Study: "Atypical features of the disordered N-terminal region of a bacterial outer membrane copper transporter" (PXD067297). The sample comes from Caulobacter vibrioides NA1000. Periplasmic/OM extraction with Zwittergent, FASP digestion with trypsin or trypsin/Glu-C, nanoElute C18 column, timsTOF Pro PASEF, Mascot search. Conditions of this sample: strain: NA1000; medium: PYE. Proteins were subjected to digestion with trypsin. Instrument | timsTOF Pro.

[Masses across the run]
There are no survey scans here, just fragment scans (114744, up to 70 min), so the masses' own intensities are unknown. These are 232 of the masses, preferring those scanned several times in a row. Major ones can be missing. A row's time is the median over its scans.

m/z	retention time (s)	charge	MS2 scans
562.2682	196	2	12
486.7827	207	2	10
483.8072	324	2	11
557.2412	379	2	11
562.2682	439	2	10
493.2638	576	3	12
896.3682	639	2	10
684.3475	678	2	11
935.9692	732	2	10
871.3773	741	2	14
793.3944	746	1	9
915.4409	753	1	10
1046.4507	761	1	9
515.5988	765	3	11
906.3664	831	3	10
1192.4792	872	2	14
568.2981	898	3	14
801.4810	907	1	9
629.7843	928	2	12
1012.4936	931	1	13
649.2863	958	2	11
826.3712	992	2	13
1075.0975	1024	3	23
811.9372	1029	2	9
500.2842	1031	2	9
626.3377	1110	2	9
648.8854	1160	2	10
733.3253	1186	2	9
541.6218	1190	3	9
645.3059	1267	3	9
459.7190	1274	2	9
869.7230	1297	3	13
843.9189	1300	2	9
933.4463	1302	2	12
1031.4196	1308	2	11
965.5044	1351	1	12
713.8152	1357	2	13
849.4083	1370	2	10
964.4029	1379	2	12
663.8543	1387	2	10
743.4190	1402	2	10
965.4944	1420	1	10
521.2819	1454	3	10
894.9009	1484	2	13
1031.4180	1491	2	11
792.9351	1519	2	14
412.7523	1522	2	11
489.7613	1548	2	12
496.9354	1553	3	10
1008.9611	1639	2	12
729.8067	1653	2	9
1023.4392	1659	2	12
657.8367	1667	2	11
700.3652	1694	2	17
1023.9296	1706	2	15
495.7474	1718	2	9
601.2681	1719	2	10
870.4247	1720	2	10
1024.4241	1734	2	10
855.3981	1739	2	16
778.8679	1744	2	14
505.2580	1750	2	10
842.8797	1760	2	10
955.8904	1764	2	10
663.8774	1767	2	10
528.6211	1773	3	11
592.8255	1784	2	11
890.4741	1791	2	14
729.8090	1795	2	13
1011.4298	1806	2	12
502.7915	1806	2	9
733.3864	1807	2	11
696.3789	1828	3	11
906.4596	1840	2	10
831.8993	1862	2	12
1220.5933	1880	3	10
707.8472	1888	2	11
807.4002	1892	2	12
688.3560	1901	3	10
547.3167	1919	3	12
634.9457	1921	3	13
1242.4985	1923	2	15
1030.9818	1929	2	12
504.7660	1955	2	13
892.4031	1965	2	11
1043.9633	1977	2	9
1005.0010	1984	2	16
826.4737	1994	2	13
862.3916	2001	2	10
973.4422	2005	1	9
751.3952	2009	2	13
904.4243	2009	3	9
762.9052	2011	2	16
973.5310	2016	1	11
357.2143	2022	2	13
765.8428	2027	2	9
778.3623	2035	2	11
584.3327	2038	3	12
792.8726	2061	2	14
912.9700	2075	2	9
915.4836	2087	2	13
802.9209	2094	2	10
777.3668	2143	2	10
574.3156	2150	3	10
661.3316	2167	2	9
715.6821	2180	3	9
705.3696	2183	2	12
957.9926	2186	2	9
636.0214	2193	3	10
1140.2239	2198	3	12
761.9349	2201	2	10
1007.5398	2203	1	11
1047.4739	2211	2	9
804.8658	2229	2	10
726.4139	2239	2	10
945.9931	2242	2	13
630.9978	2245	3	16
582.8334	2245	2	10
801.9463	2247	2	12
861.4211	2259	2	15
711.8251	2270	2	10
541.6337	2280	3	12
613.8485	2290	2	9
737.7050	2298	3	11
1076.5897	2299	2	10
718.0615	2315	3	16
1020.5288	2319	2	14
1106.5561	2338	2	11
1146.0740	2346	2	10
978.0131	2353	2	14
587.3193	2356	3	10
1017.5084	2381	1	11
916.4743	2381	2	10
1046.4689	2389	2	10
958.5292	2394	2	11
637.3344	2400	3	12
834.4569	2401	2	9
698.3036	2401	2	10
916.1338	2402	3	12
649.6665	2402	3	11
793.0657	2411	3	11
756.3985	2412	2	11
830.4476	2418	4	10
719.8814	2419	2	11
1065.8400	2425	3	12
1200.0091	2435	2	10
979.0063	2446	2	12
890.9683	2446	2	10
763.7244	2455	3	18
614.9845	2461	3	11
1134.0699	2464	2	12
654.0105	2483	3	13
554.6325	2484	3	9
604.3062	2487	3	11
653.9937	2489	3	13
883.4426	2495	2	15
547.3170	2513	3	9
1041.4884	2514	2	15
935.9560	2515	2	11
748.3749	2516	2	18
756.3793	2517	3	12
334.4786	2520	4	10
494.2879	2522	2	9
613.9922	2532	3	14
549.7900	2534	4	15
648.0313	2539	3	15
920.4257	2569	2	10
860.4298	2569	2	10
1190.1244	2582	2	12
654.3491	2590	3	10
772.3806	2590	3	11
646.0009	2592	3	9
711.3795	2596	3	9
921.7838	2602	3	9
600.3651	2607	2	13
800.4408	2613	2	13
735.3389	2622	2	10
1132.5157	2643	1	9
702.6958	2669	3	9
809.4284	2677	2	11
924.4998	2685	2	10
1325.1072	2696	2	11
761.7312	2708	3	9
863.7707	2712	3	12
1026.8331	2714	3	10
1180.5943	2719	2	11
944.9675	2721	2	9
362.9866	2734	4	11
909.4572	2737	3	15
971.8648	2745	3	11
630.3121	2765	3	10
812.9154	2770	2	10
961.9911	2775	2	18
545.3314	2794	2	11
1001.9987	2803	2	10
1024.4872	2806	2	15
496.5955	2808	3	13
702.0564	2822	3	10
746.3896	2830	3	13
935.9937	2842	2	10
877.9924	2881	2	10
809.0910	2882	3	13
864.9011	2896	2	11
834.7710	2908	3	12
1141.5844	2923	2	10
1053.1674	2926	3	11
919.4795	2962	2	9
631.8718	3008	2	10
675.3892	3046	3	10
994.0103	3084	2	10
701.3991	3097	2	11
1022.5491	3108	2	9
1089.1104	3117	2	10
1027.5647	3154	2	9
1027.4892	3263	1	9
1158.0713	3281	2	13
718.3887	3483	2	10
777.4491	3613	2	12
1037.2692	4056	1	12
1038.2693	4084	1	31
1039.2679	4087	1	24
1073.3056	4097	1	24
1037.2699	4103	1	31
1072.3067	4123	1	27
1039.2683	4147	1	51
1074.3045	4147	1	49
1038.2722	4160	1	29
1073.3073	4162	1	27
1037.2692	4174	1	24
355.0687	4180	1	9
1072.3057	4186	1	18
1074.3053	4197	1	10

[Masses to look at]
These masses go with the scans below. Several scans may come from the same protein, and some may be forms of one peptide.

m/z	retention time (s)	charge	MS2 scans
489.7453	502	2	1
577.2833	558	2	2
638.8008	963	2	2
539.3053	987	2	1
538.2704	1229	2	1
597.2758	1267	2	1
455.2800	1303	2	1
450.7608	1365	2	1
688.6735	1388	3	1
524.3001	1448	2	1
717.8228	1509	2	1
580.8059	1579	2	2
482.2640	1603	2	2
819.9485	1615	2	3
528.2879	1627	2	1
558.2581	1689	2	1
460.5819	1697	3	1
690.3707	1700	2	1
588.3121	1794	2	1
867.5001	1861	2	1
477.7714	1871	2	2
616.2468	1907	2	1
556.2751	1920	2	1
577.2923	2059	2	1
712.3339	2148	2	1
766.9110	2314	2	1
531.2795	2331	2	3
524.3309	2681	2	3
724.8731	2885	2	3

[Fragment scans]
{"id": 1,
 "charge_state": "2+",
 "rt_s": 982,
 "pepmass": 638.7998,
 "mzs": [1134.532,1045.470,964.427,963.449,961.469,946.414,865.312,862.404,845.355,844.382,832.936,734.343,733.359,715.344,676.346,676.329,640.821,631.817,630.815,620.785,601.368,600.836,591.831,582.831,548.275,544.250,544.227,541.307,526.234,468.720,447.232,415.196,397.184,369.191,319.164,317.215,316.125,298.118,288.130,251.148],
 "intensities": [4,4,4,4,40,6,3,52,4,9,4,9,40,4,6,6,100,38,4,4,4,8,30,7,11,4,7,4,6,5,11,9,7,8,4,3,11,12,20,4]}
Peptide: EWVEGQTQSGR
Probability: 99%
From: Antitoxin ParD4 (parD4, Q9A458)
Peak assignments:
862.404,y8
961.469,y9
733.359,y7
288.130,a2
298.118,b2-H2O
548.275,y5
316.125,b2
447.232,y4
415.196,b3
844.382,y8-H2O
397.184,b3-H2O
676.329,y6
526.234,b4-H2O
1045.470,b9
544.250,b4
715.344,y7-H2O

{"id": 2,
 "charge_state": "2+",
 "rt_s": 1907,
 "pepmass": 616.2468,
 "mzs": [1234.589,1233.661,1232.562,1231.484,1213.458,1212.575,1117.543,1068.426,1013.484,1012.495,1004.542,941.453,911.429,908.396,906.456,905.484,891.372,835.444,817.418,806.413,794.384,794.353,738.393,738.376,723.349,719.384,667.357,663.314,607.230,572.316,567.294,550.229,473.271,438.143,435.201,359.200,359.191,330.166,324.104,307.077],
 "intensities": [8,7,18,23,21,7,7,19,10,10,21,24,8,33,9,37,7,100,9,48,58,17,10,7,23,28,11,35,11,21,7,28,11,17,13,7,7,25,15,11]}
Peptide: YC(cam)NMLDEMR
Probability: 99%
From: Chromosome partition protein Smc (smc, B8GZ28)
Peak assignments:
663.314,y5
908.396,y7
550.229,y4
1231.484,precursor
1068.426,y8
438.143,b3
794.353,y6
324.104,b2
435.201,y3
891.372,y7-NH3
Likely co-fragmented peptide: KGDFFGAAFAPAGHPSAAK (3+), giving y5 473.271, y7 667.357, b7 723.349, y8 738.393, b8 794.384, y9 835.444, b9 941.453, b10 1012.495

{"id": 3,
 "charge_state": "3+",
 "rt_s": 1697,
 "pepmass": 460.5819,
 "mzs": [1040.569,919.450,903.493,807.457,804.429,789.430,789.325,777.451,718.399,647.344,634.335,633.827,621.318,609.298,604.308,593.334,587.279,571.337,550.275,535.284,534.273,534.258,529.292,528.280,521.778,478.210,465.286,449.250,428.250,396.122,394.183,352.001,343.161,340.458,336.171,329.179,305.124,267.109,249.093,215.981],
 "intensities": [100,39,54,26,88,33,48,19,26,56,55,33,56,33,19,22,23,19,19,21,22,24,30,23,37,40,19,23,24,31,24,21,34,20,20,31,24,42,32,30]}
Peptide: IPEHVALAAEAMK
Probability: 90%
From: NADPH-dependent FMN reductase ArsH (CCNA_01574, A0A0H3C6Z4)
Peak assignments:
1040.569,y10
804.429,y8
647.344,b6
903.493,y9
343.161,AAEA internal
633.827,y12(2+)

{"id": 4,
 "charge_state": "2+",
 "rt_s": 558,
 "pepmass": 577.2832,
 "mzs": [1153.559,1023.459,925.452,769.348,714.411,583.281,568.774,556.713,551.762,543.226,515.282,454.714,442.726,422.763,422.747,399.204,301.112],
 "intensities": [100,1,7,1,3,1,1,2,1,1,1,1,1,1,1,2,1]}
Peptide: IDRGEGSTYR
Probability: 90%
From: Chromosome partition protein Smc (smc, B8GZ28)
Peak assignments:
1153.559,precursor
925.452,y8
454.714,y8-NH3(2+)
1023.459,y9-NH3
568.774,precursor-NH3(2+)
769.348,y7
583.281,y5

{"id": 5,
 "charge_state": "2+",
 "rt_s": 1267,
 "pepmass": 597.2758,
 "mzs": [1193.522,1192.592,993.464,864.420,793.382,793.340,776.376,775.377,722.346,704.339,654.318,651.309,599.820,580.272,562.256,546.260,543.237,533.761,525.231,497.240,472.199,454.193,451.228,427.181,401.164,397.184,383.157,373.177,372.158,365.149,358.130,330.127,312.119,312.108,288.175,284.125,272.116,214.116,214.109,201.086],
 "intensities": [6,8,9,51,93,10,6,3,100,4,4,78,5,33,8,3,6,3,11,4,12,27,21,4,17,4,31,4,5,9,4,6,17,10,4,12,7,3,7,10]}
Peptide: EAEAAAAEFER
Probability: 99%
From: Chromosome partition protein Smc (smc, B8GZ28)
Peak assignments:
722.346,y6
793.382,y7
651.309,y5
864.420,y8
580.272,y4
383.157,b4-H2O
454.193,b5-H2O
451.228,y3
401.164,b4
312.119,b3-H2O
472.199,b5
525.231,b6-H2O
201.086,b2
993.464,y9
562.256,y4-H2O
543.237,b6
330.127,b3
704.339,y6-H2O
497.240,y9(2+)
214.116,AAA internal
775.377,y7-H2O

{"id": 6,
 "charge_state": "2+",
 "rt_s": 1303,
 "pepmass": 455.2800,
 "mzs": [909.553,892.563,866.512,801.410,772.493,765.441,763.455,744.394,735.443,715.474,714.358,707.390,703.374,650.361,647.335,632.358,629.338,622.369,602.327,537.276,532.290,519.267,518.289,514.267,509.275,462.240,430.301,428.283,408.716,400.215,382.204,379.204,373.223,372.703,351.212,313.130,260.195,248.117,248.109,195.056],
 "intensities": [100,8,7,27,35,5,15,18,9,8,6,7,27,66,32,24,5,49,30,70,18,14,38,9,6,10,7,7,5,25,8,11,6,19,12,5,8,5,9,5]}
Peptide: HGAITGIIK
Probability: 99%
From: NADPH-dependent FMN reductase ArsH (CCNA_01574, A0A0H3C6Z4)
Peak assignments:
909.553,precursor
537.276,b6
650.361,b7
622.369,a7
772.493,y8
632.358,b7-H2O
763.455,b8
519.267,b6-H2O
351.212,a4
379.204,b4
462.240,b5-H2O
715.474,y7
260.195,y2
430.301,y4
373.223,b8-H2O(2+)
248.117,b3-H2O

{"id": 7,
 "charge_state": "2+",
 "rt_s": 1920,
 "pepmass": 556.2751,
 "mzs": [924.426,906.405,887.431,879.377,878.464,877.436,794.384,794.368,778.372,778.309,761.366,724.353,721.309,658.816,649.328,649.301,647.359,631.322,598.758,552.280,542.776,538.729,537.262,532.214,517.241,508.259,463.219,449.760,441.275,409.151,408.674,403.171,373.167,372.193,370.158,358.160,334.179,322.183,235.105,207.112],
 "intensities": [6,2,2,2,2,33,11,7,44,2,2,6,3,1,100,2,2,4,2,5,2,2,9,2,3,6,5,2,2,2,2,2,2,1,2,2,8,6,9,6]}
Peptide: SFVEPTEFR
Probability: 99%
From: Chromosome partition protein Smc (smc, B8GZ28)
Peak assignments:
649.328,y5
778.372,y6
877.436,y7
235.105,b2
334.179,b3
322.183,y2
207.112,a2
463.219,b4
552.280,y4
631.322,y5-H2O

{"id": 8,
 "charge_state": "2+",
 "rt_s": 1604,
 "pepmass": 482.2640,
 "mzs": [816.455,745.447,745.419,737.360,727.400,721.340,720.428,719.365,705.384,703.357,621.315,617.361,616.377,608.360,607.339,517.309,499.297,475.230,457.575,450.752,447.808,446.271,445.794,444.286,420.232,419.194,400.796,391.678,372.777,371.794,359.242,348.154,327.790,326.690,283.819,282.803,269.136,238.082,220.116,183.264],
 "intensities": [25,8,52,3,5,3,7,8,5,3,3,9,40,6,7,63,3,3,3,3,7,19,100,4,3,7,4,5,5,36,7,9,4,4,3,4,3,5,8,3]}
Peptide: FAEVASAIR
Probability: 99%
From: Chromosome partition protein Smc (smc, B8GZ28)
Peak assignments:
517.309,y5
745.419,y7
616.377,y6
816.455,y8
446.271,y4
348.154,b3
359.242,y3
499.297,y5-H2O

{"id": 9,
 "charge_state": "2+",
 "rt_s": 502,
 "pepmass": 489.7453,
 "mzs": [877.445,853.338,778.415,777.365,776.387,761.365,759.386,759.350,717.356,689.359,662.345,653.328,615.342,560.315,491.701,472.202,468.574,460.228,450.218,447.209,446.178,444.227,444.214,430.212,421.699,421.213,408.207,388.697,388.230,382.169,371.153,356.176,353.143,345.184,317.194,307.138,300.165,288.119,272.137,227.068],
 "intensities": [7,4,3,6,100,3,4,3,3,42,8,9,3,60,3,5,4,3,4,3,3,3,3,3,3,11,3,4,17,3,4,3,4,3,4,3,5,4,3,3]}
Peptide: TTSEATAAAR
Probability: 99%
From: Chromosome partition protein Smc (smc, B8GZ28)
Peak assignments:
776.387,y8
560.315,y6
689.359,y7
388.230,y4
877.445,y9
300.165,y3-NH3
472.202,b5-H2O
317.194,y3
388.697,y8(2+)
288.119,SEA internal
759.350,y8-NH3
345.184,y7(2+)
430.212,y9-H2O(2+)

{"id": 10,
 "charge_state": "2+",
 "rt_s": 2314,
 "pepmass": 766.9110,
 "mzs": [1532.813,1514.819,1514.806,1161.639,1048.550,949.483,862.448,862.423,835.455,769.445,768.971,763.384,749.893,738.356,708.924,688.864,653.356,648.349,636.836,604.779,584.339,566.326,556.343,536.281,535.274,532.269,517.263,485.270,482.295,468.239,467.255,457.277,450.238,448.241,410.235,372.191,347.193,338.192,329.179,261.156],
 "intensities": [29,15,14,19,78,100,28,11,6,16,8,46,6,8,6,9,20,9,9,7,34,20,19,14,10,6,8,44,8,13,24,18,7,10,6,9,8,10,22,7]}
Peptide: GVSQLVSVDLSTAEK
Probability: 99%
From: Chromosome partition protein Smc (smc, B8GZ28)
Peak assignments:
949.483,y9
1048.550,y10
763.384,y7
485.270,b5
584.339,b6
1532.813,precursor
862.448,y8
467.255,b5-H2O
329.179,y3-H2O
653.356,b7-H2O
566.326,b6-H2O
1161.639,y11
556.343,a6
457.277,a5
468.239,b5-NH3
535.274,y5
448.241,y4
688.864,y13(2+)
636.836,y12-NH3(2+)
372.191,b4
648.349,y6
517.263,y5-H2O
347.193,y3

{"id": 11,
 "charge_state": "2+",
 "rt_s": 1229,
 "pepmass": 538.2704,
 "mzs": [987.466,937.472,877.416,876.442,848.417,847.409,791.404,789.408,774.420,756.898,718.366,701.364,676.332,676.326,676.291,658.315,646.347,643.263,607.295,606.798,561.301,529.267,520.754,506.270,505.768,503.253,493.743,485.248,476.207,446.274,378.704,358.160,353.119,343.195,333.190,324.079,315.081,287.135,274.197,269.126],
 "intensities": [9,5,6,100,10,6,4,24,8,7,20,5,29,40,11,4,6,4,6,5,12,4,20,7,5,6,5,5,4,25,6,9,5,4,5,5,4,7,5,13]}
Peptide: AQSLDDTIGR
Probability: 99%
From: Chromosome partition protein Smc (smc, B8GZ28)
Peak assignments:
876.442,y8
676.326,y6
446.274,y4
789.408,y7
269.126,b3-H2O
561.301,y5
987.466,y9-NH3
287.135,b3
493.743,y9-H2O(2+)
529.267,precursor-H2O(2+)
658.315,y6-H2O

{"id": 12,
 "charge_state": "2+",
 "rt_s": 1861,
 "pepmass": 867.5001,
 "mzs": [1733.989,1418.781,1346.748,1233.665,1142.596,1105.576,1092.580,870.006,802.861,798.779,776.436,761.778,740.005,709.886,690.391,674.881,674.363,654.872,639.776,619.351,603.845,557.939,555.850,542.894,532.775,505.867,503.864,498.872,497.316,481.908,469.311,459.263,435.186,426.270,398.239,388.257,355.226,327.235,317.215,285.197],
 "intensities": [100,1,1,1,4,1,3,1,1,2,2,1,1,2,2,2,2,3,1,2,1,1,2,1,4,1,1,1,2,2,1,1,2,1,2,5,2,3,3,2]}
Peptide: ALVAAAPERGPELAAVAK
Probability: 90%
From: Chromosome partition protein Smc (smc, B8GZ28)
Peak assignments:
1733.989,precursor
388.257,y4
654.872,y13(2+)
317.215,y3
497.316,b6
690.391,y14(2+)
619.351,y12(2+)
426.270,b5
1346.748,b14

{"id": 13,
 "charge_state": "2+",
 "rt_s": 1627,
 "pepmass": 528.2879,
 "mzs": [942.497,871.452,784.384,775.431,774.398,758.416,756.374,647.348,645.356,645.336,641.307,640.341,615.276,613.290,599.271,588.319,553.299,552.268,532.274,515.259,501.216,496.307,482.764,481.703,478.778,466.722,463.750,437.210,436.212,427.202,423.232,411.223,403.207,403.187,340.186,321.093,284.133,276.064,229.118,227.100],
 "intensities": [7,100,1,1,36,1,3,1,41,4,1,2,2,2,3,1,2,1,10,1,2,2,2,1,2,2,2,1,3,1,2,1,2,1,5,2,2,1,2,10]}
Peptide: IAPELEEVR
Probability: 99%
From: Chromosome partition protein Smc (smc, B8GZ28)
Peak assignments:
871.452,y7
645.356,y5
774.398,y6
532.274,y4
942.497,y8
340.186,PEL internal
501.216,ELEE internal
229.118,EV internal
411.223,b4

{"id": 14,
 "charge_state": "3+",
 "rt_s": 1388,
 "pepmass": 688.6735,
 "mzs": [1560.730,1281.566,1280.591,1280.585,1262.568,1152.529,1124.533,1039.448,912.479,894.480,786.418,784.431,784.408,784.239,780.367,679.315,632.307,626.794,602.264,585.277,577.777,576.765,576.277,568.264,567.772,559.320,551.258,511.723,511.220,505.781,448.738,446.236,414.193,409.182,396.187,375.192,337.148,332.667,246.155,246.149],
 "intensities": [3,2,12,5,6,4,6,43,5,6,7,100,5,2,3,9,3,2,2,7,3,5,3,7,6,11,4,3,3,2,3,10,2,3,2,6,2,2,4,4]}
Peptide: EAHAAAQTSGDLQPQLAEAR
Probability: 99%
From: Chromosome partition protein Smc (smc, B8GZ28)
Peak assignments:
784.431,y7
1039.448,b11
559.320,y5
446.236,y4
679.315,b7
1124.533,a12
894.480,y8-H2O
1262.568,b13-H2O
576.765,b12(2+)
912.479,y8
1280.585,b13
551.258,b6
1152.529,b12
246.155,y2
511.723,b11-H2O(2+) 13C
780.367,b8
511.220,b11-H2O(2+)
409.182,b4

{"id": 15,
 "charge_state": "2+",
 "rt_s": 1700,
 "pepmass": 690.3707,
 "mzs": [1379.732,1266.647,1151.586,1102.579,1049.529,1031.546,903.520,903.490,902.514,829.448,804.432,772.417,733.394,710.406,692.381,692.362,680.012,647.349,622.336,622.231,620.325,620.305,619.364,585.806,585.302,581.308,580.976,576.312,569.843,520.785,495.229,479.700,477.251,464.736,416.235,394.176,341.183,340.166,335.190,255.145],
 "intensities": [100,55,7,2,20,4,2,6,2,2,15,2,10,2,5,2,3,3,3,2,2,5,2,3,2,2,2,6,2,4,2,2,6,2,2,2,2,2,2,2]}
The same neutral mass as scan 3, at another charge and at about the same time. The peaks in common include that scan's b6, y8 and y9.
Peptide: IPEHVALAAEAMK
Probability: 99%
From: NADPH-dependent FMN reductase ArsH (CCNA_01574, A0A0H3C6Z4)
Peak assignments:
1379.732,precursor
1266.647,y12
804.432,y8
733.394,y7
1151.586,y11-H2O
903.490,y9
477.251,b4
576.312,b5
620.305,y6
520.785,y10(2+)
1031.546,b10
647.349,b6
585.302,y11(2+)
1102.579,b11
902.514,b9
416.235,b8(2+)

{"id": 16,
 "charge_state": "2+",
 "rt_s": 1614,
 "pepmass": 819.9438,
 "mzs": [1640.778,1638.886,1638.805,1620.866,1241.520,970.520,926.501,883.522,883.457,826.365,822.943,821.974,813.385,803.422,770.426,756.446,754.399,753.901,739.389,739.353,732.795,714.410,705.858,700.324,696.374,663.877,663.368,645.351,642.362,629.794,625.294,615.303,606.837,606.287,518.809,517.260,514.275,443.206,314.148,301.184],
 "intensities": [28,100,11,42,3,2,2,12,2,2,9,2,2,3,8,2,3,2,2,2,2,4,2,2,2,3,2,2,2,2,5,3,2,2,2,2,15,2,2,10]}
Peptide: QGQISELIGAKPQNR
Probability: 99%
From: Chromosome partition protein Smc (smc, B8GZ28)
Peak assignments:
1638.886,precursor
514.275,y4
883.522,y8
770.426,y7
625.294,b6-H2O
739.353,b7-NH3
696.374,y6-NH3
663.368,y12(2+)
926.501,b9
314.148,b3
642.362,y5
606.837,y11(2+)

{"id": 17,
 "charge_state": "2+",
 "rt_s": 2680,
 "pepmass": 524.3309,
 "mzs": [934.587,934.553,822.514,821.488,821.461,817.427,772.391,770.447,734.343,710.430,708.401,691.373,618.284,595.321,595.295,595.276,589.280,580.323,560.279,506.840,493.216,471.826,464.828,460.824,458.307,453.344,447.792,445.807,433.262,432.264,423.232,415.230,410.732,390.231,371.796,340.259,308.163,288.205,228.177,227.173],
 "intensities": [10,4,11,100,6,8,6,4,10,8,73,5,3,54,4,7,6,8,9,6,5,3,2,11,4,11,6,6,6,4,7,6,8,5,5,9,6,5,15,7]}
Peptide: ILLLYGSLR
Probability: 99%
From: NADPH-dependent FMN reductase ArsH (CCNA_01574, A0A0H3C6Z4)
Peak assignments:
821.488,y7
708.401,y6
595.321,y5
453.344,b4
934.587,y8
340.259,b3
227.173,b2
415.230,y4-NH3
288.205,y2
691.373,y6-NH3
432.264,y4

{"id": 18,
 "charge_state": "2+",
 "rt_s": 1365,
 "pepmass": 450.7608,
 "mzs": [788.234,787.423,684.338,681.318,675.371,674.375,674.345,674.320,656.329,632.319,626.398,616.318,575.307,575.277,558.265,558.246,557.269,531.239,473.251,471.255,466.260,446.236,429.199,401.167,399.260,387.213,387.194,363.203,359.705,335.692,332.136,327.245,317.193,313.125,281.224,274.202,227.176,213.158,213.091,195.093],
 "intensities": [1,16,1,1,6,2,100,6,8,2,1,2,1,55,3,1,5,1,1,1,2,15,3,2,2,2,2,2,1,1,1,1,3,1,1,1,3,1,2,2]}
Peptide: LLVEEAAR
Probability: 99%
From: NADPH-dependent FMN reductase ArsH (CCNA_01574, A0A0H3C6Z4)
Peak assignments:
674.345,y6
575.277,y5
787.423,y7
446.236,y4
656.329,y6-H2O
557.269,y5-H2O
227.176,b2
429.199,VEEA internal
317.193,y3
401.167,EEAA internal
558.246,y5-NH3
213.158,LV internal

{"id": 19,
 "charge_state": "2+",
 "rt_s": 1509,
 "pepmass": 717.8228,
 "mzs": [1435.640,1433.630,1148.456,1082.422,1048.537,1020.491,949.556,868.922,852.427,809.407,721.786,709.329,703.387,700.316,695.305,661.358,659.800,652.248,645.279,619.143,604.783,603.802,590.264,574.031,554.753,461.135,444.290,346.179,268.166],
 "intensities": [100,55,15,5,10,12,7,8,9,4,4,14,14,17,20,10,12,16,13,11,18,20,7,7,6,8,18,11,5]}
Peptide: unknown

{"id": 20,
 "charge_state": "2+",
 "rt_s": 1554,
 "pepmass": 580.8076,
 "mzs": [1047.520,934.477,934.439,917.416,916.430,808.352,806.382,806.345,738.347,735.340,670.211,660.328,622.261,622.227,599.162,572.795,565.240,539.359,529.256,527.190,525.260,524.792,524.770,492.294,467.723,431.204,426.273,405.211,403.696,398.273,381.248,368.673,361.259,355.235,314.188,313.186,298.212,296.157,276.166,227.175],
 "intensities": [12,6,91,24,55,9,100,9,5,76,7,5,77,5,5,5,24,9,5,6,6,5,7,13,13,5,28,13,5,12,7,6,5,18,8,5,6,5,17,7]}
Peptide: ILQALGC(cam)ETR
Probability: 99%
From: NADPH-dependent FMN reductase ArsH (CCNA_01574, A0A0H3C6Z4)
Peak assignments:
806.382,y7
934.439,y8
622.261,y5
735.340,y6
916.430,y8-H2O
426.273,b4
917.416,y8-NH3
565.240,y4
355.235,b3
276.166,y2
467.723,y8(2+)
405.211,y3
398.273,a4
1047.520,y9
539.359,b5
227.175,b2
313.186,LQA internal
403.696,y7(2+)

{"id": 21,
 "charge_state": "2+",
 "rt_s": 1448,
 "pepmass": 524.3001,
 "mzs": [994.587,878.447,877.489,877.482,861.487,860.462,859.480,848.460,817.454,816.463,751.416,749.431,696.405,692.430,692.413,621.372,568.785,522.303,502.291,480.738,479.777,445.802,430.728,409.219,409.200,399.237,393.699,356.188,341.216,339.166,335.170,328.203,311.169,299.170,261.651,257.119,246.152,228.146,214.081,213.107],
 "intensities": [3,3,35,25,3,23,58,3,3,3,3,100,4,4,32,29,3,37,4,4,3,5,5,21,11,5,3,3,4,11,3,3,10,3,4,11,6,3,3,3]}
Peptide: AVQGAVLYAR
Probability: 99%
From: Chromosome partition protein Smc (smc, B8GZ28)
Peak assignments:
749.431,y7
522.303,y4
877.489,y8
692.413,y6
621.372,y5
860.462,y8-NH3
409.219,y3
339.166,b4-NH3
341.216,GAVL internal
299.170,b3
228.146,y2-H2O
356.188,b4

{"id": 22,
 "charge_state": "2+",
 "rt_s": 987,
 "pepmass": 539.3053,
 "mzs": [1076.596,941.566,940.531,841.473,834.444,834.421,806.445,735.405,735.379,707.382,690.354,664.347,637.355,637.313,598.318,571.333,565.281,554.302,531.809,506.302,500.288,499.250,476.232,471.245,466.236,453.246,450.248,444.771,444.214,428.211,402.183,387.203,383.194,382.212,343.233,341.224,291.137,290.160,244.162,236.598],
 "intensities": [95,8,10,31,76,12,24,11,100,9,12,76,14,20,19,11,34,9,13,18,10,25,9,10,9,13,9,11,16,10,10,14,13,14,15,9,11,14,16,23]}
Peptide: HVAGEAVAVPK
Probability: 99%
From: Chromosome partition protein Smc (smc, B8GZ28)
Peak assignments:
735.379,b8
834.444,b9
664.347,b7
565.281,b6
841.473,y9
806.445,a9
244.162,y2
343.233,y3
290.160,b3-H2O
940.531,y10
476.232,b5-H2O
707.382,a8

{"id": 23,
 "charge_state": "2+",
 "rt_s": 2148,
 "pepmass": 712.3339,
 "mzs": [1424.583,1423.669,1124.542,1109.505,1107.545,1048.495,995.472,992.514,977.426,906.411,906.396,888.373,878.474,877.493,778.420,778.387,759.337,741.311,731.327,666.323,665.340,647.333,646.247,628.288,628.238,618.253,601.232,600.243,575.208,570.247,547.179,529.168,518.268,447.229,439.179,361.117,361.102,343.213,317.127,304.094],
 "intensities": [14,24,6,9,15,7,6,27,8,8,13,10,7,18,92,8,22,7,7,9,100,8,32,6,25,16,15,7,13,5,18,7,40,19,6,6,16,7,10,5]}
Peptide: AGGMDDVIFAGSGAR
Probability: 99%
From: Chromosome partition protein Smc (smc, B8GZ28)
Peak assignments:
665.340,y7
778.420,y8
518.268,y6
646.247,b7
992.514,y10
628.238,b7-H2O
1423.669,precursor
759.337,b8
447.229,y5
547.179,b6
877.493,y9
618.253,a7
1107.545,y11
906.396,b9
317.127,b4
977.426,b10
647.333,y7-H2O
529.168,b6-H2O
741.311,b8-H2O
361.117,GGMD internal
304.094,GMD internal

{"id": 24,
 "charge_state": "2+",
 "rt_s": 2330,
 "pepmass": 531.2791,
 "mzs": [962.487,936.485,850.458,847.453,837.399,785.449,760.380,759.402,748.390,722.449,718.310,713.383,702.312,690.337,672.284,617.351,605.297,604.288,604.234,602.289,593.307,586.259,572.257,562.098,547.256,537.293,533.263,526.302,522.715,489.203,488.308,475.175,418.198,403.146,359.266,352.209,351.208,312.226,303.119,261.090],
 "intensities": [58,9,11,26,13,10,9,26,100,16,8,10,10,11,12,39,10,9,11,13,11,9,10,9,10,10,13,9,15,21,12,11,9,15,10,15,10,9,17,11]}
Peptide: VDVMEELVK
Probability: 99%
From: NADPH-dependent FMN reductase ArsH (CCNA_01574, A0A0H3C6Z4)
Peak assignments:
748.390,y6
962.487,y8
617.351,y5
847.453,y7
489.203,VMEE internal
488.308,y4
359.266,y3

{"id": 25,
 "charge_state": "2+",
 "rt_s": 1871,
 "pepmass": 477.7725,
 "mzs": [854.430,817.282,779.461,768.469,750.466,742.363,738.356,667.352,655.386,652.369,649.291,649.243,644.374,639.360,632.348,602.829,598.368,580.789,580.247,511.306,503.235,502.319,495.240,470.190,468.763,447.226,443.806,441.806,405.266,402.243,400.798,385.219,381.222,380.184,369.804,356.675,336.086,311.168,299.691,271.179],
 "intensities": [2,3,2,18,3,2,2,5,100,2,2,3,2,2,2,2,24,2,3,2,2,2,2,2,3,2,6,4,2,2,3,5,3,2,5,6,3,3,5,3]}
Peptide: DAIGPVNLR
Probability: 99%
From: Chromosome partition protein Smc (smc, B8GZ28)
Peak assignments:
655.386,y6
598.368,y5
768.469,y7
667.352,b7
385.219,y3-NH3
299.691,y5(2+)
311.168,PVN internal
271.179,y2-NH3
468.763,precursor-H2O(2+)
402.243,y3

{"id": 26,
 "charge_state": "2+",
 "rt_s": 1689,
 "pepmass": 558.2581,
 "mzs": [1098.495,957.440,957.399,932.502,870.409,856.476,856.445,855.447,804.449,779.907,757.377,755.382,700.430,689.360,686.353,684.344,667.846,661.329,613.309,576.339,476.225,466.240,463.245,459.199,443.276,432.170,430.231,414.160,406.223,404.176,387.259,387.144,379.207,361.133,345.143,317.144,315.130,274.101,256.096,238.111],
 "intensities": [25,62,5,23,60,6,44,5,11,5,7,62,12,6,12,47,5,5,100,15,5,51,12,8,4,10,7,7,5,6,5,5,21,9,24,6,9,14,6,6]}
Peptide: SASDAAFSGFR
Probability: 99%
From: Uncharacterized protein (CCNA_02676, A0A0H3CAD5)
Peak assignments:
613.309,y5
957.440,y9
755.382,y7
870.409,y8
466.240,y4
684.344,y6
379.207,y3
274.101,ASD internal
432.170,b5
361.133,b4
414.160,b5-H2O
404.176,a5

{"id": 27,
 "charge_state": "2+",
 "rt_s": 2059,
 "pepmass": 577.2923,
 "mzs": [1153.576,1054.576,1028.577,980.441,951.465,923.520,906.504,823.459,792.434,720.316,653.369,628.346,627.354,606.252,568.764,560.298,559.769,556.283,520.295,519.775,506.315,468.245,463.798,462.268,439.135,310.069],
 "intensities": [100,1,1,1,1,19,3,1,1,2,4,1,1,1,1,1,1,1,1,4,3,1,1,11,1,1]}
Peptide: DDNRFAFLR
Probability: 95%
From: Uncharacterized protein (CCNA_02676, A0A0H3CAD5)
Peak assignments:
1153.576,precursor
923.520,y7
462.268,y7(2+)
653.369,y5
519.775,y8(2+)
906.504,y7-NH3
506.315,y4

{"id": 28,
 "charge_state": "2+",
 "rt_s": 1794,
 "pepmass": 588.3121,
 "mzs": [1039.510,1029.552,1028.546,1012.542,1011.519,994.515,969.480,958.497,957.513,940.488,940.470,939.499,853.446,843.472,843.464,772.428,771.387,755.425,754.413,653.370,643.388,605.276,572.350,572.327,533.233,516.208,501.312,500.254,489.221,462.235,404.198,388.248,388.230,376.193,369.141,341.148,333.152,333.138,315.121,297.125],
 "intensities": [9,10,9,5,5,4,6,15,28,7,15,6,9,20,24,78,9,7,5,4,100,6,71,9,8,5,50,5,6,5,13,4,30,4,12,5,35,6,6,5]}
Peptide: FANAEAALAAAR
Probability: 99%
From: Chromosome partition protein Smc (smc, B8GZ28)
Peak assignments:
643.388,y7
772.428,y8
572.350,y6
501.312,y5
333.152,b3
388.230,y4
957.513,y10
843.472,y9
1029.552,y11 13C
1028.546,y11
533.233,b5
940.488,y10-NH3
939.499,y10-H2O
754.413,y8-H2O
1011.519,y11-NH3
516.208,b5-NH3

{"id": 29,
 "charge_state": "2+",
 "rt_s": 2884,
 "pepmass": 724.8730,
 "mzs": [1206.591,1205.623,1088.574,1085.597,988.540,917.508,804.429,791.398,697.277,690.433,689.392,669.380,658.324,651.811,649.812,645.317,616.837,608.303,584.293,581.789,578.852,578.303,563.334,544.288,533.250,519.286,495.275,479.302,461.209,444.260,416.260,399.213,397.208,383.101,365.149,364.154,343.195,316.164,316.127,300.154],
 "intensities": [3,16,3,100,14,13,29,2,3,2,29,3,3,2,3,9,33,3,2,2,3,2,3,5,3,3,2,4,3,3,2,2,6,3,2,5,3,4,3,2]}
Peptide: SEFPALDPNFLAK
Probability: 99%
From: NADPH-dependent FMN reductase ArsH (CCNA_01574, A0A0H3C6Z4)
Peak assignments:
1085.597,y10
616.837,y11(2+)
689.392,y6
804.429,y7
988.540,y9
917.508,y8
645.317,b6
397.208,PALD internal
364.154,b3
316.164,FPA internal
608.303,PALDPN internal
461.209,b4
300.154,ALD internal

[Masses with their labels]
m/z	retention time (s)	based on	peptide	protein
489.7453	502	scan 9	TTSEATAAAR	smc
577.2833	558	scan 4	IDRGEGSTYR	smc
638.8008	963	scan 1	EWVEGQTQSGR	parD4
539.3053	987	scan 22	HVAGEAVAVPK	smc
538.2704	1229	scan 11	AQSLDDTIGR	smc
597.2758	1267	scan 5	EAEAAAAEFER	smc
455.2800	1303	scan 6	HGAITGIIK	NADPH-dependent FMN reductase ArsH (A0A0H3C6Z4)
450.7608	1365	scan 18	LLVEEAAR	NADPH-dependent FMN reductase ArsH (A0A0H3C6Z4)
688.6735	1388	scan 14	EAHAAAQTSGDLQPQLAEAR	smc
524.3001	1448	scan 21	AVQGAVLYAR	smc
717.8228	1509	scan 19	unknown	-
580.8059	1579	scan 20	ILQALGC(cam)ETR	NADPH-dependent FMN reductase ArsH (A0A0H3C6Z4)
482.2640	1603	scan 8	FAEVASAIR	smc
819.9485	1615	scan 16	QGQISELIGAKPQNR	smc
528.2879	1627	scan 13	IAPELEEVR	smc
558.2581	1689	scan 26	SASDAAFSGFR	Uncharacterized protein (A0A0H3CAD5)
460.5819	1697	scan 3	IPEHVALAAEAMK	NADPH-dependent FMN reductase ArsH (A0A0H3C6Z4)
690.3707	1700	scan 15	IPEHVALAAEAMK	NADPH-dependent FMN reductase ArsH (A0A0H3C6Z4)
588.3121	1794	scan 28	FANAEAALAAAR	smc
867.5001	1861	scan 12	ALVAAAPERGPELAAVAK	smc
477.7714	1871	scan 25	DAIGPVNLR	smc
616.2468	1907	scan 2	YC(cam)NMLDEMR	smc
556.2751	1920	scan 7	SFVEPTEFR	smc
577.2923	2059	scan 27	DDNRFAFLR	Uncharacterized protein (A0A0H3CAD5)
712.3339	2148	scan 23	AGGMDDVIFAGSGAR	smc
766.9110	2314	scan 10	GVSQLVSVDLSTAEK	smc
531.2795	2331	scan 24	VDVMEELVK	NADPH-dependent FMN reductase ArsH (A0A0H3C6Z4)
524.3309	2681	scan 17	ILLLYGSLR	NADPH-dependent FMN reductase ArsH (A0A0H3C6Z4)
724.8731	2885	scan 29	SEFPALDPNFLAK	NADPH-dependent FMN reductase ArsH (A0A0H3C6Z4)

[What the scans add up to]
- Scans 2, 4, 5, 7, 8, 9, 10, 11, 12, 13, 14, 16, 21, 22, 23, 25 and 28: 17 peptides of Chromosome partition protein Smc (smc, B8GZ28). These scans cover residues 13-21, 58-72, 107-116, 146-160, 227-236, 247-256, 306-316, 345-371, 444-455, 703-712, 729-748, 891-899, 912-922, 939-947, 1089-1097 and 1129-1143 of its 1147 residues.
- Scans 3, 6, 15, 17, 18, 20, 24 and 29: 7 peptides of NADPH-dependent FMN reductase ArsH (CCNA_01574, A0A0H3C6Z4). These scans cover residues 2-14, 32-40, 47-64, 105-113, 193-201 and 226-238 of its 244 residues.
- Scans 26 and 27: 2 peptides of Uncharacterized protein (CCNA_02676, A0A0H3CAD5). These scans cover residues 5-15 and 105-113 of its 298 residues.